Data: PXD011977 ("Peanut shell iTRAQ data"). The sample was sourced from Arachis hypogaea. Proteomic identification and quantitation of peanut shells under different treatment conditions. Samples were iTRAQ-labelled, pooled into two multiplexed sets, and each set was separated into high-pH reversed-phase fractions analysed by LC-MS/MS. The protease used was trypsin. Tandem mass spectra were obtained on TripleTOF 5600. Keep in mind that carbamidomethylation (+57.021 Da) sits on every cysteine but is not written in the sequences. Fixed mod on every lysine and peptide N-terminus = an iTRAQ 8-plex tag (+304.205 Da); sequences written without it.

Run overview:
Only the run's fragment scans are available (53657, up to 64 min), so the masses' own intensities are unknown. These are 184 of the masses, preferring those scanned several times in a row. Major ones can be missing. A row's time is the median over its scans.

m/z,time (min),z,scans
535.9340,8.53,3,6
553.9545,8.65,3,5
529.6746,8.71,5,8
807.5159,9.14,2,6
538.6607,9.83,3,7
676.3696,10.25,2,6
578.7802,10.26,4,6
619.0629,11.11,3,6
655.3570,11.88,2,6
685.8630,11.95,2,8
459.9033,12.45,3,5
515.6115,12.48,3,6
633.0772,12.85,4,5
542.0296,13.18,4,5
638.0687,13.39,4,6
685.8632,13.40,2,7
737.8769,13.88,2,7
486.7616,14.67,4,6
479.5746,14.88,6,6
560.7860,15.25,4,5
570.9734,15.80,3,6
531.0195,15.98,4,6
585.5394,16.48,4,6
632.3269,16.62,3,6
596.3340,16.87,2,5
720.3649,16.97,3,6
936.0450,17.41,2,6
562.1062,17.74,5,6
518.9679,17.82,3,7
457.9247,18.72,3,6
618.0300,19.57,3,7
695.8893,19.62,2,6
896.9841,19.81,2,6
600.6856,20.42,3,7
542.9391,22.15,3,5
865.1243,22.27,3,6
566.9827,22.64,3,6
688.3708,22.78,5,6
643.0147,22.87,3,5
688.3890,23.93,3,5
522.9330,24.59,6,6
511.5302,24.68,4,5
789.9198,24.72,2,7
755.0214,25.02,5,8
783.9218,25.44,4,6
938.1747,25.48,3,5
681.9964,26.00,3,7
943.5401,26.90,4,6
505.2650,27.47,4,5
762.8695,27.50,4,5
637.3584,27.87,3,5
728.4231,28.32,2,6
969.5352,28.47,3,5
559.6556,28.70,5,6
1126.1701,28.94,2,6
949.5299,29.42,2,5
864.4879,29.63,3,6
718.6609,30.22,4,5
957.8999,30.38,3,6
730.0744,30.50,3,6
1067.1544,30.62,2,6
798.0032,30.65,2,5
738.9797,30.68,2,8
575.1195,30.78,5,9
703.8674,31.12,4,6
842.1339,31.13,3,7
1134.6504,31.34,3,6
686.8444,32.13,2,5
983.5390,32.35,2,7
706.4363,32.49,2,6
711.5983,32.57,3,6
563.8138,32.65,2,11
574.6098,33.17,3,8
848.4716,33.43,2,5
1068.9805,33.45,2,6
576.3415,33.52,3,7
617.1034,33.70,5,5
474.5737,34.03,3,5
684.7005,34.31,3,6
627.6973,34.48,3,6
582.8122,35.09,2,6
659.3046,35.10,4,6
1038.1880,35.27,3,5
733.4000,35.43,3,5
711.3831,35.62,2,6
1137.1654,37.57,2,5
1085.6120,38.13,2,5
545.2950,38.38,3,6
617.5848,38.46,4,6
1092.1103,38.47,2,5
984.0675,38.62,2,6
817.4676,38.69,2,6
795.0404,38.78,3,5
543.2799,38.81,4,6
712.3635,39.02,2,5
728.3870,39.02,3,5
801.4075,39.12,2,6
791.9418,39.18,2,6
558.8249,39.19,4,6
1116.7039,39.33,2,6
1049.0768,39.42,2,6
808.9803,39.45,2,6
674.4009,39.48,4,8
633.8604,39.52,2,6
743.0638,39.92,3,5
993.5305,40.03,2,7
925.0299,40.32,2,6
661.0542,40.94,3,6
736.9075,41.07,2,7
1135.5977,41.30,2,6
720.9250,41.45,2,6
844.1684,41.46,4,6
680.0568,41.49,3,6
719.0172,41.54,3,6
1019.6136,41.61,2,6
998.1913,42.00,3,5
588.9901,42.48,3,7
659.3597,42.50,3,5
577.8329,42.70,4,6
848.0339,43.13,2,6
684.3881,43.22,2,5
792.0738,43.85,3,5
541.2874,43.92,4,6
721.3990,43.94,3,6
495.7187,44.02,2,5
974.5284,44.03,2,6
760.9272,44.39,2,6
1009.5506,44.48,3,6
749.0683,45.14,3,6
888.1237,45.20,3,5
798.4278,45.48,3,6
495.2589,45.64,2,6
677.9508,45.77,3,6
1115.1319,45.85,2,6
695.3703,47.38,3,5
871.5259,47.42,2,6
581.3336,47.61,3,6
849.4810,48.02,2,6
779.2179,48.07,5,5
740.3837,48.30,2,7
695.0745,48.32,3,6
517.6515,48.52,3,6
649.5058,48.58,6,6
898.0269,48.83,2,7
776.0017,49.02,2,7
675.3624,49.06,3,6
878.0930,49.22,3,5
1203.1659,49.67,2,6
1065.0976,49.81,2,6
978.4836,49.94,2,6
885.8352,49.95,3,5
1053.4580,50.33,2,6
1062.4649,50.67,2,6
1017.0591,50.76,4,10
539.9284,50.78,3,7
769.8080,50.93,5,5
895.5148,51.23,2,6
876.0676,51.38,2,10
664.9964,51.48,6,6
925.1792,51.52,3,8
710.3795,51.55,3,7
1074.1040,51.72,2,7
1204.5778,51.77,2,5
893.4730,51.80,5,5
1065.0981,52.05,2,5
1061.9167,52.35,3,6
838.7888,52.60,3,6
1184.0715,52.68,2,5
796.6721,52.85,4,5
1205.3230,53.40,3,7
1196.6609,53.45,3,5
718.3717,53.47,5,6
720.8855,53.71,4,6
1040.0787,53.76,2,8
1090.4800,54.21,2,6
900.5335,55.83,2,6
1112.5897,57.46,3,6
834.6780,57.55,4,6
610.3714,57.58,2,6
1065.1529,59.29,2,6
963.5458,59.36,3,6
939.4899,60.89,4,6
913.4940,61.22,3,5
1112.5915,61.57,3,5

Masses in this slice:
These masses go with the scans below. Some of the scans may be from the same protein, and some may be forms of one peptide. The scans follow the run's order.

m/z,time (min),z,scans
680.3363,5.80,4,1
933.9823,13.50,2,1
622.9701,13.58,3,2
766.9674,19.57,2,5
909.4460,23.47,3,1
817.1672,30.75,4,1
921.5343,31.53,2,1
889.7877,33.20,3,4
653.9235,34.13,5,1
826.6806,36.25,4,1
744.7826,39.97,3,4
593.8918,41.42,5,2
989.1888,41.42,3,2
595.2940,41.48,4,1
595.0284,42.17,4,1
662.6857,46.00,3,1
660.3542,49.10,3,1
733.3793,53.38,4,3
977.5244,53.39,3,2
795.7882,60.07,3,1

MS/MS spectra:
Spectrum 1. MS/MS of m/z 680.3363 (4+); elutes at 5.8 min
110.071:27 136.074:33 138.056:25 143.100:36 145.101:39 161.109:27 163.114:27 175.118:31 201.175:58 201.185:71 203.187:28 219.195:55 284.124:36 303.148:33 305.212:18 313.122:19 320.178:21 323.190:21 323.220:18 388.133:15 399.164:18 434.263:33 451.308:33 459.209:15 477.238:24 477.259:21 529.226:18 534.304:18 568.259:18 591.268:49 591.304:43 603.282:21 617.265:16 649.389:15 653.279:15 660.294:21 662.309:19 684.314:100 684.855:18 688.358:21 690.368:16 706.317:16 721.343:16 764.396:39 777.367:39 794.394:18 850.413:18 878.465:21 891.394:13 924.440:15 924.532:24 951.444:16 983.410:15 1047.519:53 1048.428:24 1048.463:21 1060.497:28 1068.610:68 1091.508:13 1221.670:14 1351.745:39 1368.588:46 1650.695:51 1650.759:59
Putative peptide: ESKDPADYRPSGTNN[Deamidated]TSNR [low]; alternatively ESKDPADYRPSGTN[Deamidated]NTSNR [very low]
Positional isomers that this scan does not fully resolve.
Ions assigned (best match):
684.314,y12²⁺
1068.610,b4
1650.759,y15
1351.745,b7
284.124,int. DPA
136.074,imm Y
434.263,b1
175.118,y1
477.238,y4
1048.463,y10
305.212,tag ion
706.317,y6

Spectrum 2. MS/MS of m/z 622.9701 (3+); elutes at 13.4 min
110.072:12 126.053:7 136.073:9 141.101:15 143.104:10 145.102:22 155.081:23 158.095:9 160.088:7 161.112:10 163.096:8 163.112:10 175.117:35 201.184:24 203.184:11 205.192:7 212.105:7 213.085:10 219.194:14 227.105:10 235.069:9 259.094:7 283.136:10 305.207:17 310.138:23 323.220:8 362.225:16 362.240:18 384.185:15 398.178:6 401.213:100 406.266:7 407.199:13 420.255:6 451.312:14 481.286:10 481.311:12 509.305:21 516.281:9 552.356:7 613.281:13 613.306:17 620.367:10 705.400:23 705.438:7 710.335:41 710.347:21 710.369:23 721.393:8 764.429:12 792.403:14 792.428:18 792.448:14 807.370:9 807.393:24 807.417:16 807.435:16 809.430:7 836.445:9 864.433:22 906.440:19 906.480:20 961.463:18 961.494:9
Putative peptide: GFDPANPGPPPDPER [high]
Ions assigned:
401.213,y3
175.117,y1
807.393,y7
864.433,y8
509.305,b2
710.347,y6
906.480,b6
362.240,b1
792.428,b5
961.463,y9
613.306,y5
384.185,y3-NH3
764.429,a5
481.311,a2
158.095,y1-NH3
721.393,b4

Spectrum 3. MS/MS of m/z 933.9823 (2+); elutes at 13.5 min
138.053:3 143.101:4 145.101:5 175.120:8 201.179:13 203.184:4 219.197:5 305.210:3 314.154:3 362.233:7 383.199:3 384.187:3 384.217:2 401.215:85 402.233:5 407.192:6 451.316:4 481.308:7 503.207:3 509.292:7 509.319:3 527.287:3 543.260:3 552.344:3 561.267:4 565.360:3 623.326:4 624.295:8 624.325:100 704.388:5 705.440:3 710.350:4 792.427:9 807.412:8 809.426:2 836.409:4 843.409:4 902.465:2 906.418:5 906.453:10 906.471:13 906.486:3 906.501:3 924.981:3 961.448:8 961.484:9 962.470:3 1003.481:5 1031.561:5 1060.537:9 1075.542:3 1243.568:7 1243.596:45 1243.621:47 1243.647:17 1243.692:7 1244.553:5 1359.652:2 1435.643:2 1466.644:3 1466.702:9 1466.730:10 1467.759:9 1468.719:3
Same neutral mass as scan 2, in a different charge state and at about the same time. The peaks in common include scan 2's b1, b5, b6, y1, y3, y6, y7 and y9.
Putative peptide: GFDPANPGPPPDPER [high]
Ions assigned:
624.325,b3
401.215,y3
1243.596,y12
906.471,b6
1466.730,b12
1060.537,b8
792.427,b5
961.484,y9
807.412,y7
175.120,y1
362.233,b1
481.308,a2
407.192,int. PPPD
561.267,int. PGPPPD
710.350,y6
924.981,parent-H2O²⁺
384.187,y3-NH3
383.199,y3-H2O

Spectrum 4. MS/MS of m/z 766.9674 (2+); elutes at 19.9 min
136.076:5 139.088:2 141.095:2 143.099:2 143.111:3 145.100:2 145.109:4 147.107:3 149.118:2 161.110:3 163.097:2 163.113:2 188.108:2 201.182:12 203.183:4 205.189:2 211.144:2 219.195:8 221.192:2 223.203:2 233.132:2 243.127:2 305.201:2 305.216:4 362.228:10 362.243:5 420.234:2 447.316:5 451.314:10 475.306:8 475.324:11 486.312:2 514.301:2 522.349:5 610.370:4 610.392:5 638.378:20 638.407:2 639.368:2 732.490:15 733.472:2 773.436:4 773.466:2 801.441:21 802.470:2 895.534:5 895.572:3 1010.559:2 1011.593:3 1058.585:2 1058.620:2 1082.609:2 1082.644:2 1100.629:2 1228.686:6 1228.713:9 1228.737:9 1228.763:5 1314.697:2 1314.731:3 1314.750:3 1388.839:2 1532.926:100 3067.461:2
Putative peptide: GLYYPIAK [high]
Ions assigned:
1532.926,parent
801.441,b4
638.378,b3
732.490,y4
475.324,b2
362.228,b1
451.314,y1
522.349,y2
610.392,a3
447.316,a2
136.076,imm Y
895.572,y5
1011.593,b6
1082.609,b7
1058.620,y6

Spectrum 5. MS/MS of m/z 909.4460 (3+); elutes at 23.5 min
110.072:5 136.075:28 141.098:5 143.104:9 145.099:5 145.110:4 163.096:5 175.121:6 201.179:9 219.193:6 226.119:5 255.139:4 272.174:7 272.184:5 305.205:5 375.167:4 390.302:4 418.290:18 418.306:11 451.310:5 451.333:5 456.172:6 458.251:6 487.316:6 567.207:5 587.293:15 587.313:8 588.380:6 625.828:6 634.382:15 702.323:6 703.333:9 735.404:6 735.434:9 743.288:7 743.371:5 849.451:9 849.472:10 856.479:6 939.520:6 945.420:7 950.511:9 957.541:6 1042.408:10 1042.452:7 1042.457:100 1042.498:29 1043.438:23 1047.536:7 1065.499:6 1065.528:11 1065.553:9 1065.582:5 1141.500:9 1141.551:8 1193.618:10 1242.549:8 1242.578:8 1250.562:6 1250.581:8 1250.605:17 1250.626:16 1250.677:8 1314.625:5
Putative peptide: ISETNTDQGYATVPQDDEWPR [high]
Ions assigned:
1042.457,y8
136.075,imm Y
418.290,b1
1250.626,b9
587.293,y4
634.382,b3
1065.528,b7
849.472,b5
1193.618,b8
950.511,b6
1242.578,y10
272.174,y2
1047.536,b7-H2O
945.420,y7
175.121,y1
702.323,y5
456.172,int. PQDD
458.251,y3
487.316,b2-H2O
226.119,int. PQ
390.302,a1

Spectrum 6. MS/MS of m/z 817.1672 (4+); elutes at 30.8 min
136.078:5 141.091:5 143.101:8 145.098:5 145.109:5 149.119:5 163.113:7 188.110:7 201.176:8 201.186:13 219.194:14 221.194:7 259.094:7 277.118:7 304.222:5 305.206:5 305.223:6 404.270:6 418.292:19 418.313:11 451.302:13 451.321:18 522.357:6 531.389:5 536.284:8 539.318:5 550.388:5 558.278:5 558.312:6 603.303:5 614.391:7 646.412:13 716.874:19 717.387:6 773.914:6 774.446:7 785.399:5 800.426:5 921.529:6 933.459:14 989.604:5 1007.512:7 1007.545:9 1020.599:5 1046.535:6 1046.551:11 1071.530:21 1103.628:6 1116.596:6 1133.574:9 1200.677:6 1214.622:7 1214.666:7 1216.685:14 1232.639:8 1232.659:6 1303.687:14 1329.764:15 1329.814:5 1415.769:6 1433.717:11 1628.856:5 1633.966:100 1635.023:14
Putative peptide: AYHEQLSVAEITNSAFEPSSMM[Oxidation]AK [low]; alternatively AYHEQLSVAEITNSAFEPSSM[Oxidation]MAK [low]
Positional isomers that this scan does not fully resolve.
Ions assigned (best match):
1071.530,y7
716.874,b10²⁺
451.321,y1
1303.687,b9
933.459,b5
1046.551,b6
1133.574,b7
1007.545,y7-CH4SO
536.284,y7²⁺
1214.666,b8-H2O
522.357,y2
1232.659,b8
800.426,y4
539.318,b2
1628.856,b12-H2O
136.078,imm Y

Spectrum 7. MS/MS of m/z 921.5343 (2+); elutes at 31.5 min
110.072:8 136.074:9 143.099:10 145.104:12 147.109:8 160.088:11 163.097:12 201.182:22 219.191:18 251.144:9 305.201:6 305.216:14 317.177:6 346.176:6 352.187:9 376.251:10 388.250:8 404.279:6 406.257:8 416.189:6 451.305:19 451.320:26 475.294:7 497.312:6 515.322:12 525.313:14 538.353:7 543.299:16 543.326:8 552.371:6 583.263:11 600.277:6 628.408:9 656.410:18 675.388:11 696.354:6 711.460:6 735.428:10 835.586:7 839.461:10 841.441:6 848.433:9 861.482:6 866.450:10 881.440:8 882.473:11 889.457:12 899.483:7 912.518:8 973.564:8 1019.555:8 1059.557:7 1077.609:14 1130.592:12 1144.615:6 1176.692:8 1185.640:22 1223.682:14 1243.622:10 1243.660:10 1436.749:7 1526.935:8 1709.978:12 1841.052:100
Putative peptide: THLPDFDFLK selected as M+1 [high]
Ions assigned:
1841.052,parent
451.320,y1
1185.640,y7
656.410,b3
525.313,b2-H2O
1130.592,b7
515.322,a2
628.408,a3
912.518,parent-NH3²⁺
110.072,imm H
406.257,b1
543.326,b2
973.564,y5
711.460,y3

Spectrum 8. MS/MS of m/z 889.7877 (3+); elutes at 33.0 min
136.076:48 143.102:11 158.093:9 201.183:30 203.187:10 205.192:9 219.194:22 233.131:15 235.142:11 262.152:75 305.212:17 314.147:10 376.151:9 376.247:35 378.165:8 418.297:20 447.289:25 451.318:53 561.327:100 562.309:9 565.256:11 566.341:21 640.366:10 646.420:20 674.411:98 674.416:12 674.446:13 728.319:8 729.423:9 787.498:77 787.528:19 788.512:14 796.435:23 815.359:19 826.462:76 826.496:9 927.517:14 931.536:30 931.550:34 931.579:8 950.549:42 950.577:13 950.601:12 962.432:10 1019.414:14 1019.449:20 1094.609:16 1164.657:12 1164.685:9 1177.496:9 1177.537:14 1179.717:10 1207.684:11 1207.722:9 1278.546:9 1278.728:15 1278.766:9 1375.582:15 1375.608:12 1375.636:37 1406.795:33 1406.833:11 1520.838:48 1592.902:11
Putative peptide: AANLLYVDQPTGTGFSYSTDSR [high]
Ions assigned:
561.327,b3
787.498,b5
262.152,y2
136.076,imm Y
950.549,b6
376.247,b1
447.289,b2
1019.449,y9
646.420,a4
815.359,y7
305.212,tag ion
1375.608,y13
674.416,b4
1164.657,b8
565.256,y5
962.432,y8
1278.546,y12
158.093,y1-NH3
1177.496,y11
378.165,int. YVD
728.319,y6
Likely interfering peptide: LLREDYLAQNAFTPYDK (3+), giving y1 451.318, y2 566.341, y4 826.462, b5 931.550, b6 1094.609, b8 1278.728, b9 1406.795, b10 1520.838

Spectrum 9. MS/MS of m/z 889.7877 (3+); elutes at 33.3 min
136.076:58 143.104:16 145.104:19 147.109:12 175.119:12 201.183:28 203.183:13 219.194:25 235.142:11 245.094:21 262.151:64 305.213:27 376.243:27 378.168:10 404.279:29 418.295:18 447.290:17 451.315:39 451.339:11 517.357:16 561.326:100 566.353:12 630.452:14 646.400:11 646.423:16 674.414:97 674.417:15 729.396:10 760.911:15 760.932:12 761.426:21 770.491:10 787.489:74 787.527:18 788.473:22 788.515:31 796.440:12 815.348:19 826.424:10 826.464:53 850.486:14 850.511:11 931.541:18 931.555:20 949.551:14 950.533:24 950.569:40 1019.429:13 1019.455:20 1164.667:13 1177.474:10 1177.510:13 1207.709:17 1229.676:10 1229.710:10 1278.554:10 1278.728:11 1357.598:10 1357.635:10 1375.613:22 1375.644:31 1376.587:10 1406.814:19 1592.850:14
The same precursor as scan 8 and at about the same time. Shared peaks include scan 8's b6, b8, y2, y7, y9, y11, y12 and y13.
Putative peptide: AANLLYVDQPTGTGFSYSTDSR [high]
Ions assigned:
561.326,b3
674.414,b4
787.489,b5
262.151,y2
136.076,imm Y
950.569,b6
305.213,tag ion
376.243,b1
1375.613,y13
1019.455,y9
815.348,y7
447.290,b2
646.423,a4
1164.667,b8
1177.510,y11
175.119,y1
1278.554,y12
1357.598,y13-H2O
378.168,int. YVD

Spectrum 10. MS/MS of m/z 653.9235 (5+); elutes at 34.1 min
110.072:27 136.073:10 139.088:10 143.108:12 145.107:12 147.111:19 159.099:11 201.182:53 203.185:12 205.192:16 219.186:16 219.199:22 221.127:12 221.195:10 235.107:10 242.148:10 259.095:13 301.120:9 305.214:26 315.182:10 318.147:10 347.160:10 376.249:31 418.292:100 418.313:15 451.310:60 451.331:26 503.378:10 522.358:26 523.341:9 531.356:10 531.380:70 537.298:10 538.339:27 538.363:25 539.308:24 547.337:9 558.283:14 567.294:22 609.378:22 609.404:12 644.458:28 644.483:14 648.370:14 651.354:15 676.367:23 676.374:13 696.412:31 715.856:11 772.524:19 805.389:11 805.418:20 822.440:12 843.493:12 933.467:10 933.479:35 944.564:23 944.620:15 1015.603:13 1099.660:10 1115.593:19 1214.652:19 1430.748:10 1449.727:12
Putative peptide: AYHEQLSVSEITNSAFEPSSMMAK [fairly high]
Ions assigned:
451.310,y1
933.479,b5
376.249,b1
110.072,imm H
522.358,y2
305.214,tag ion
539.308,b2
567.294,b7²⁺
805.418,b4
1115.593,b7-H2O
1214.652,b8-H2O
651.354,b9-H2O²⁺
558.283,b7-H2O²⁺
648.370,a3
676.374,b3
715.856,b10-H2O²⁺
1430.748,b10-H2O
136.073,imm Y

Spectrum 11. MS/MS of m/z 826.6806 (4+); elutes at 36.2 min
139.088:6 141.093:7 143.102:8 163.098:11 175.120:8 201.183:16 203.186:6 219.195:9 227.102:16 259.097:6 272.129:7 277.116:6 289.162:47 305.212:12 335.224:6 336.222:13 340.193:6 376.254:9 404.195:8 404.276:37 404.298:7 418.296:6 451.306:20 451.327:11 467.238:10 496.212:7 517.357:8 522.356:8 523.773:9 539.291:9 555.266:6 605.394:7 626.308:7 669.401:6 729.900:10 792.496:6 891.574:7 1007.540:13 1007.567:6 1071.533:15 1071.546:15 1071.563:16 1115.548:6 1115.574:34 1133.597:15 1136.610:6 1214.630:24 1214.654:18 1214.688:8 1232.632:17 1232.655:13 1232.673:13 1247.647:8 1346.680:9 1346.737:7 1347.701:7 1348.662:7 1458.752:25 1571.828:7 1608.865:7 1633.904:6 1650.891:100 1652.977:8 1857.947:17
Putative peptide: AYHEQLSVPEITNAVFEPSSMM[Oxidation]AK [medium]; alternatively AYHEQLSVPEITNAVFEPSSM[Oxidation]MAK [very low]
Positional isomers that this scan does not fully resolve.
Ions assigned (best match):
1115.574,b7-H2O
1458.752,b10
1214.654,b8-H2O
1857.947,b14
1071.546,y7
1133.597,b7
1232.655,b8
305.212,tag ion
467.238,b5²⁺
376.254,b1
523.773,b6²⁺
522.356,y2
1571.828,b11
605.394,y3-CH4SO
669.401,y3

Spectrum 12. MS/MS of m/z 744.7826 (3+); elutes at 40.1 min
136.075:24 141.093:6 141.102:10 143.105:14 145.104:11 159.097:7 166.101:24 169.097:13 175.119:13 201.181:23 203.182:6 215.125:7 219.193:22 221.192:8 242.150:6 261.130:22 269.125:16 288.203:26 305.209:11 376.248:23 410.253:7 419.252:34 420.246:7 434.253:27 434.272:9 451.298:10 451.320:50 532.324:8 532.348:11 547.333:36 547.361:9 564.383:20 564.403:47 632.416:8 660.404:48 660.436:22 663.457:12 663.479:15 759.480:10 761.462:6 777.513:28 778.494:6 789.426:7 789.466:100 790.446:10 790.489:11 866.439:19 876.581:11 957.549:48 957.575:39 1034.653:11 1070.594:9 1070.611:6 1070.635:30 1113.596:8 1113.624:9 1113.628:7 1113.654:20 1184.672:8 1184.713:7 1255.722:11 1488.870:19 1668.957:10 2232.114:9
Putative peptide: EILEPAIQGTVNVLK [high]
Ions assigned:
789.466,b4
451.320,y1
957.549,b6
564.403,y2
547.333,b2
1070.635,b7
777.513,y4
434.253,b1
660.436,b3
663.479,y3
169.097,int. PA
1255.722,b9
1034.653,y7
876.581,y5
1668.957,b13
141.102,int. PA-CO
632.416,a3
242.150,int. IQ

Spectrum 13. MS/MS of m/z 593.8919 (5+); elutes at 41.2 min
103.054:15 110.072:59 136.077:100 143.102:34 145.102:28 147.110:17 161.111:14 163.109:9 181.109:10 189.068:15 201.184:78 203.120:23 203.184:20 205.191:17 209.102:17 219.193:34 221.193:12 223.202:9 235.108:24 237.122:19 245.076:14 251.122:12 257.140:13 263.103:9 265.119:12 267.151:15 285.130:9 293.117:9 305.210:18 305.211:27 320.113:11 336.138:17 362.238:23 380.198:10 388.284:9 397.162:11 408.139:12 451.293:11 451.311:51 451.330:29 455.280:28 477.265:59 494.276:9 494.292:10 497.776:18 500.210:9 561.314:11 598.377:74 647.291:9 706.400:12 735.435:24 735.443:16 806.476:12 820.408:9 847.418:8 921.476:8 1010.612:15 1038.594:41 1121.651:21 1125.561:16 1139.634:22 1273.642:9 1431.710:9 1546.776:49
Putative peptide: GDKETYEDFFMGMAHFK [high]
Ions assigned:
136.077,imm Y
598.377,y2
110.072,imm H
477.265,b2
451.311,y1
1546.776,b8
1038.594,b4
455.280,b3²⁺
362.238,b1
1139.634,b5
1121.651,b5-H2O
305.210,tag ion
497.776,y6²⁺
209.102,int. AH
1125.561,y7
735.443,y3
189.068,int. MG
245.076,int. ED
806.476,y4
408.139,int. YED
561.314,b5-H2O²⁺
397.162,int. GMAH
285.130,int. HF
847.418,b9²⁺

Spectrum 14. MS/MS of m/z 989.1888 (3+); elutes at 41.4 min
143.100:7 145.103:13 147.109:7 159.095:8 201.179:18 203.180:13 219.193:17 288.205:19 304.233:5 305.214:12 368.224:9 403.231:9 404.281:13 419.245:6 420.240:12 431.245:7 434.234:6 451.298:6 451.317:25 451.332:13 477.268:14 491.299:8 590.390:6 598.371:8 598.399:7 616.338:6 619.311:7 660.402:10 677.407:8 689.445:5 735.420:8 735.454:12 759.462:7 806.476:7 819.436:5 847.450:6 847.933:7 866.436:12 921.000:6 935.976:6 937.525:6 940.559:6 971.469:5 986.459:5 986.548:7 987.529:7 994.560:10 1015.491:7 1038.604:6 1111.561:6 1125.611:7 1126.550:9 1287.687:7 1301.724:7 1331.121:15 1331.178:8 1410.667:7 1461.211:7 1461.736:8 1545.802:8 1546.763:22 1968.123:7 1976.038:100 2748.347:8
Same neutral mass as scan 13, in a different charge state and at about the same time. The peaks in common include scan 13's b2, b4, b8, y1, y3 and y4.
Putative peptide: GDKETYEDFFMGMAHFK [high]
Ions assigned:
451.317,y1
1546.763,b8
477.268,b2
305.214,tag ion
735.454,y3
994.560,y6
368.224,y3²⁺
806.476,y4
1038.604,b4
937.525,y5

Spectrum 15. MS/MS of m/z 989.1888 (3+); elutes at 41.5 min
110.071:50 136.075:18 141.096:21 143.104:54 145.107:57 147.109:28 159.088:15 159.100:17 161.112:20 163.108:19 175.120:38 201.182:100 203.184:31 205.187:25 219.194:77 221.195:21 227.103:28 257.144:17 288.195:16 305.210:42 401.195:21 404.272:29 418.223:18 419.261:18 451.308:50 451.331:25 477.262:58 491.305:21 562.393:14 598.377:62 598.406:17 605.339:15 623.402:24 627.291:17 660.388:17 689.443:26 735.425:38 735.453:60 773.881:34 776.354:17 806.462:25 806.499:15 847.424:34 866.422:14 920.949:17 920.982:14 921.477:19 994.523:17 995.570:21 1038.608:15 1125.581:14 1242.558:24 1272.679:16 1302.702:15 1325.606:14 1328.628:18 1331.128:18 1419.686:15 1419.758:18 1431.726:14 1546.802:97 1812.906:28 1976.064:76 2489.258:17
The same precursor as scan 14 and at about the same time. The peaks in common include that scan's b2, b4 and y3.
Putative peptide: GDKETYEDFFMGMAHFK [high]
Ions assigned:
1546.802,b8
598.377,y2
735.453,y3
477.262,b2
110.071,imm H
305.210,tag ion
847.424,b9²⁺
773.881,b8²⁺
136.075,imm Y
920.949,b10²⁺
2489.258,y15
1038.608,b4
1302.702,b6
1125.581,y7

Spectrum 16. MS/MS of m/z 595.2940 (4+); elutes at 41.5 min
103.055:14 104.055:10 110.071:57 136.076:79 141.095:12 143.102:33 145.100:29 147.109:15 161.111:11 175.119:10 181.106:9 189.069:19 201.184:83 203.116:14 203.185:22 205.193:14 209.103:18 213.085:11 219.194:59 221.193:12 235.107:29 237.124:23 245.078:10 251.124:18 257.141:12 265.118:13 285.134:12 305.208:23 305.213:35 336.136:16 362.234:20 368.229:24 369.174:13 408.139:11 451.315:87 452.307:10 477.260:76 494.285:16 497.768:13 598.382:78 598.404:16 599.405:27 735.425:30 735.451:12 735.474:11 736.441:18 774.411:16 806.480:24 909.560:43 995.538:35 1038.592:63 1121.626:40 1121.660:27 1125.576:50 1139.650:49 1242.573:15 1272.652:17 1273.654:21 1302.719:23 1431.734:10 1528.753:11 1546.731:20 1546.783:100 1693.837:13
Putative peptide: ETYEDFFM[Oxidation]GMAHFK selected as M+1 [very low]; alternatively ETYEDFFMGM[Oxidation]AHFK selected as M+1 [very low]
Positional isomers that this scan does not fully resolve.
Ions assigned (best match):
451.315,y1
136.076,imm Y
598.382,y2
110.071,imm H
305.213,tag ion
806.480,y4
368.229,y3²⁺
497.768,y6²⁺
735.451,y3
408.139,int. YED
104.055,imm M

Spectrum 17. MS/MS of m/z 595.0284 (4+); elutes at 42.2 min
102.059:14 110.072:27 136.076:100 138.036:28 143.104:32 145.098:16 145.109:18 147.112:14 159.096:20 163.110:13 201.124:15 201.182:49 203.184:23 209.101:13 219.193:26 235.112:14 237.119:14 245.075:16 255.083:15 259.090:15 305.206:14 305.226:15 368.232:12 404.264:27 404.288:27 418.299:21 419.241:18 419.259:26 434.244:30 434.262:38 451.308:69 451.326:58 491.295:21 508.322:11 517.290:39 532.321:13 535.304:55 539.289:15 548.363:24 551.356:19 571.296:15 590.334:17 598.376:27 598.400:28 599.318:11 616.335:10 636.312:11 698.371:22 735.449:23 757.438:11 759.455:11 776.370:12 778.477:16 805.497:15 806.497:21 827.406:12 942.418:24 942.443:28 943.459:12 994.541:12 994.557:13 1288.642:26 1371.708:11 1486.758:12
Compared with scan 14, the neutral mass is about 588.46 Da lighter. Shared peaks include that scan's y1, y3, y3²⁺ and y6.
Putative peptide: ETYEDFFM[Oxidation]GMAHFK [fairly high]; alternatively ETYEDFFMGM[Oxidation]AHFK [very low]
Positional isomers that this scan does not fully resolve.
Ions assigned (best match):
136.076,imm Y
451.326,y1
535.304,b2
517.290,b2-H2O
434.262,b1
942.443,b5
110.072,imm H
598.376,y2
1288.642,y8
735.449,y3
698.371,b3
806.497,y4
571.296,y7²⁺
827.406,b4
994.541,y6
368.232,y3²⁺
1486.758,y10-CH4SO
636.312,y8-NH3²⁺

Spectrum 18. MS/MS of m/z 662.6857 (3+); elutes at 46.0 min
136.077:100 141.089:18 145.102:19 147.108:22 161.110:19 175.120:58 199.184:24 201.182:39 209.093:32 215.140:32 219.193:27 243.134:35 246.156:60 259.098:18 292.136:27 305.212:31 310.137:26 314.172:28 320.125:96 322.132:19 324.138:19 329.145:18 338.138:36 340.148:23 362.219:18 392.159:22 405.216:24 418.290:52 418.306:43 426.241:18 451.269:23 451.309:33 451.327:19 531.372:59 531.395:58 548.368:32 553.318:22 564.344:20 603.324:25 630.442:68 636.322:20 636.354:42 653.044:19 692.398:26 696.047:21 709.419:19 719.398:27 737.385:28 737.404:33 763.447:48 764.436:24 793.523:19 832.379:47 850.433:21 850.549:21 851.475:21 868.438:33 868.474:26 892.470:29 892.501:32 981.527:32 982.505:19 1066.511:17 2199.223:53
Putative peptide: TTETMLLEAQILYR [high]
Ions assigned:
136.077,imm Y
175.120,y1
763.447,y6
636.354,b3
868.438,b5
737.404,b4
892.501,y7
981.527,b6
305.212,tag ion
314.172,int. LEA
719.398,b4-H2O
692.398,y5
451.269,y3
850.433,b5-H2O
564.344,y4
329.145,int. EAQ

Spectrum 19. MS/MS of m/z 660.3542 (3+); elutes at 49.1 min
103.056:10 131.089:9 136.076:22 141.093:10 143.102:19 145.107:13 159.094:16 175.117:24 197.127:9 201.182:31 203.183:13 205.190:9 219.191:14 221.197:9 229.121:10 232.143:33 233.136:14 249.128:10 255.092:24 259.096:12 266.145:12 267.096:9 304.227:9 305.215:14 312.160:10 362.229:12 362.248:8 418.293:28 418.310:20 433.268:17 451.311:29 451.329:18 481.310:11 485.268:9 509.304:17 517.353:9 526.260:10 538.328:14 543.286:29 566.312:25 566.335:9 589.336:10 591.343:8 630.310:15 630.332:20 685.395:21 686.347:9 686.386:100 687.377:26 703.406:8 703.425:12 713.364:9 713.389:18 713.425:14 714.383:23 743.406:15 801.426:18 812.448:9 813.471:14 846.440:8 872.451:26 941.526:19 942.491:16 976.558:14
Putative peptide: LVADFGSLELSPVDGR [high]
Ions assigned:
232.143,y2
543.286,y5
418.293,b1
872.451,y8
175.117,y1
630.310,y6
743.406,y7
976.558,b7-H2O
703.425,b4
526.260,y5-NH3

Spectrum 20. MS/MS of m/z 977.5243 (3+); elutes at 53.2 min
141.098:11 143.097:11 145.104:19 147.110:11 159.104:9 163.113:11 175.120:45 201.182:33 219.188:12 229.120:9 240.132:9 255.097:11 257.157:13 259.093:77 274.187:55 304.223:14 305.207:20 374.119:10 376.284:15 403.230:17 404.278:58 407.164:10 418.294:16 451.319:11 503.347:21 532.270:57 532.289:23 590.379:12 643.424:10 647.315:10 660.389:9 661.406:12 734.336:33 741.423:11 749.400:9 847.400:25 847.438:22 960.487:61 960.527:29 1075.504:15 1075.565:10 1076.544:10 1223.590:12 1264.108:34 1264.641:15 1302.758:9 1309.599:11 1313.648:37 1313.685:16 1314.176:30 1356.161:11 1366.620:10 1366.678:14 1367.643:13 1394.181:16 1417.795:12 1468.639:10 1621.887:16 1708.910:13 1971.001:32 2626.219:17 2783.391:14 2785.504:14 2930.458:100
Putative peptide: VVSALRDEGVSFGSFDILSDEEVR [high]
Ions assigned:
259.093,int. EE
960.487,y8
404.278,b1
532.270,y4
274.187,y2
175.120,y1
1264.108,y23²⁺
734.336,y6
1971.001,b16
847.400,y7
503.347,b2
403.230,y3
1621.887,b13
1264.641,b21²⁺
376.284,a1
257.157,y2-NH3
1708.910,b14
661.406,b4
590.379,b3
1417.795,b11
374.119,int. DEE
229.120,int. DI

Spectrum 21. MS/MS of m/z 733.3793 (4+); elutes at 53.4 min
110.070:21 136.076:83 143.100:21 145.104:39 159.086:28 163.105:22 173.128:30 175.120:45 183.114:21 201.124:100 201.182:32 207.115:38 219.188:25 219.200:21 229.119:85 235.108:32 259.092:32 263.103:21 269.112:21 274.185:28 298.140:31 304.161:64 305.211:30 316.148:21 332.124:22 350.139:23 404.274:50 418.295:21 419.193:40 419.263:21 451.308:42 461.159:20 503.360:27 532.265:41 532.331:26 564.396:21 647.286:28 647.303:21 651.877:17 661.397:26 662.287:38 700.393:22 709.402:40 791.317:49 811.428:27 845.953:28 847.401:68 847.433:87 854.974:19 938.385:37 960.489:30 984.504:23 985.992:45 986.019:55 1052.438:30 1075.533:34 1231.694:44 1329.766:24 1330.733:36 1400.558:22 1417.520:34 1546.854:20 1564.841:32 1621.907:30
The same neutral mass as scan 20, in a different charge state and at about the same time. Shared peaks include that scan's b1, b13, y1, y2, y4, y7 and y8.
Putative peptide: VVSALRDEGVSFGSFDILSDEEVR [high]
Ions assigned:
847.401,y7
986.019,b16²⁺
404.274,b1
175.120,y1
1231.694,b9
532.265,y4
709.402,b11²⁺
1075.533,y9
1564.841,b12
298.140,int. LSD-H2O
960.489,y8
305.211,tag ion
1621.907,b13
845.953,b14-H2O²⁺
274.185,y2
700.393,b11-H2O²⁺
647.303,y5
316.148,int. LSD
1546.854,b12-H2O
854.974,b14²⁺

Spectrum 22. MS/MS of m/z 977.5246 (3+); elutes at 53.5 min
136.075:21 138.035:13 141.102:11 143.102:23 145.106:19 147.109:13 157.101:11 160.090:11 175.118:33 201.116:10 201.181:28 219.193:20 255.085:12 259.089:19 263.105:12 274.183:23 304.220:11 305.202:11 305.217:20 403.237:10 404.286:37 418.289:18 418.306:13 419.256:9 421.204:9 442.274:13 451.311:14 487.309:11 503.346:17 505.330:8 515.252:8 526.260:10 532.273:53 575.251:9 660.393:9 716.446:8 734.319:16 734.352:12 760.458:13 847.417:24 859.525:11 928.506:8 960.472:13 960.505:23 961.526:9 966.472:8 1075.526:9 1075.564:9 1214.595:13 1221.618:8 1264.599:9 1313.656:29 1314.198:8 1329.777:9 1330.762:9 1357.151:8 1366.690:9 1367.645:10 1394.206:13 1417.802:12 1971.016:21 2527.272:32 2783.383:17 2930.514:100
Same precursor as scan 20 and at about the same time. The peaks in common include scan 20's b16, y1, y2, y3, y4, y6, y7 and y8.
Putative peptide: VVSALRDEGVSFGSFDILSDEEVR [high]
Ions assigned:
2930.514,parent
532.273,y4
404.286,b1
175.118,y1
2527.272,y23
847.417,y7
274.183,y2
960.505,y8
1971.016,b16
503.346,b2
734.319,y6
1214.595,y22²⁺
1417.802,b11
403.237,y3
1330.762,b10
1075.526,y9
515.252,y4-NH3
928.506,b15²⁺

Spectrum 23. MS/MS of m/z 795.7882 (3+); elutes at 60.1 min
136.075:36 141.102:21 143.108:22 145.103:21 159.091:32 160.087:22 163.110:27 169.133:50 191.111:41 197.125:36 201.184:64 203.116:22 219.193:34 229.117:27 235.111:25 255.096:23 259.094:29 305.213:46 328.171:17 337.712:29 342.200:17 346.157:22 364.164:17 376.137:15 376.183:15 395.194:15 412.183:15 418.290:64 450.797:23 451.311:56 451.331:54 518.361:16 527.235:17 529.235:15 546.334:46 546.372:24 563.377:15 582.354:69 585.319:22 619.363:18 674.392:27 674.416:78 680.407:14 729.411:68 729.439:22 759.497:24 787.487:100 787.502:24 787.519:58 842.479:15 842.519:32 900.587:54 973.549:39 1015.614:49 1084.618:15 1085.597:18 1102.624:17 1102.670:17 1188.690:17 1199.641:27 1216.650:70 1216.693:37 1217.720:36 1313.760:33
Putative peptide: LQQLIDSNPVMLFMK [high]
Ions assigned:
674.416,b3
582.354,y2
418.290,b1
451.311,y1
900.587,b5
1015.614,b6
305.213,tag ion
973.549,y5
1216.693,b8
1313.760,b9
842.519,y4
1199.641,b8-NH3
787.502,b4
729.439,y3
1085.597,b7-NH3
328.171,int. PVM
1102.624,b7
1188.690,a8
518.361,a2
1084.618,b7-H2O

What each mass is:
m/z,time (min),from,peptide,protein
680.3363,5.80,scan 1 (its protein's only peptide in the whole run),ESKDPADYRPSGTNN[Deamidated]TSNR (only a guess),"GBF-interacting protein 1 N-terminal domain-containing protein (A0A444ZDI8), if the peptide is right (rests on one peptide)"
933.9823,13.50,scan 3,GFDPANPGPPPDPER,Signal recognition particle subunit SRP72 (A0A445DLY7)
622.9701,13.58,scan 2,GFDPANPGPPPDPER,Signal recognition particle subunit SRP72 (A0A445DLY7)
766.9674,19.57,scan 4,GLYYPIAK,NAD-dependent epimerase/dehydratase domain-containing protein (A0A445EVS5)
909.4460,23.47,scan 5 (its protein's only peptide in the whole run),ISETNTDQGYATVPQDDEWPR,a variant or close relative of GBF-interacting protein 1 N-terminal domain-containing protein (A0A444ZDI8) (rests on one peptide)
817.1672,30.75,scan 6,AYHEQLSVAEITNSAFEPSSMM[Oxidation]AK (site uncertain),Tubulin alpha chain (A0A445BU13)
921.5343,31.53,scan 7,THLPDFDFLK selected as M+1,Signal recognition particle subunit SRP72 (A0A445DLY7)
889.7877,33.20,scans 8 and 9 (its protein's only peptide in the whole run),AANLLYVDQPTGTGFSYSTDSR,Carboxypeptidase (A0A445EDI6) (rests on one peptide)
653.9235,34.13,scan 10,AYHEQLSVSEITNSAFEPSSMMAK,a variant or close relative of Tubulin alpha chain (A0A445BU13)
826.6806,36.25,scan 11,AYHEQLSVPEITNAVFEPSSMM[Oxidation]AK (site uncertain),a variant or close relative of Tubulin alpha chain (A0A445BU13)
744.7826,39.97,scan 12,EILEPAIQGTVNVLK,NAD-dependent epimerase/dehydratase domain-containing protein (A0A445EVS5)
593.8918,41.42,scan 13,GDKETYEDFFMGMAHFK,NAD-dependent epimerase/dehydratase domain-containing protein (A0A445EVS5)
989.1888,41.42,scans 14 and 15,GDKETYEDFFMGMAHFK,NAD-dependent epimerase/dehydratase domain-containing protein (A0A445EVS5)
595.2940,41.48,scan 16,ETYEDFFM[Oxidation]GMAHFK selected as M+1 (only a guess),"NAD-dependent epimerase/dehydratase domain-containing protein (A0A445EVS5), if the peptide is right"
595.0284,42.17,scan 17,ETYEDFFM[Oxidation]GMAHFK (site uncertain),NAD-dependent epimerase/dehydratase domain-containing protein (A0A445EVS5)
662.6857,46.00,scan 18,TTETMLLEAQILYR,Signal recognition particle subunit SRP72 (A0A445DLY7)
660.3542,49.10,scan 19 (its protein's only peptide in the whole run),LVADFGSLELSPVDGR,Clu domain-containing protein (A0A445DUR7) (rests on one peptide)
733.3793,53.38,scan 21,VVSALRDEGVSFGSFDILSDEEVR,a variant or close relative of Thioredoxin domain-containing protein (A0A445DR51)
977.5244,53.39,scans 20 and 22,VVSALRDEGVSFGSFDILSDEEVR,a variant or close relative of Thioredoxin domain-containing protein (A0A445DR51)
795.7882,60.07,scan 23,LQQLIDSNPVMLFMK,Thioredoxin domain-containing protein (A0A445DR51)

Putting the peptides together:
- Scans 2, 3, 7 and 18: 3 peptides of Signal recognition particle subunit SRP72 (Ahy_A03g010195, A0A445DLY7). These scans cover residues 82-91, 114-127 and 575-589 of its 664 residues.
- Scans 4, 12, 13, 14, 15 and 17: 4 peptides of NAD-dependent epimerase/dehydratase domain-containing protein (Ahy_A01g004331, A0A445EVS5). These scans cover residues 96-110, 156-163 and 211-227 of its 319 residues. Scan 16 may belong here too.
- Scans 6, 10 and 11: 3 peptides of Tubulin alpha chain (Ahy_A07g033303, A0A445BU13) or of its close relatives.
- Scans 20, 21, 22 and 23: 2 peptides of Thioredoxin domain-containing protein (Ahy_A03g011579, A0A445DR51) or of its close relatives.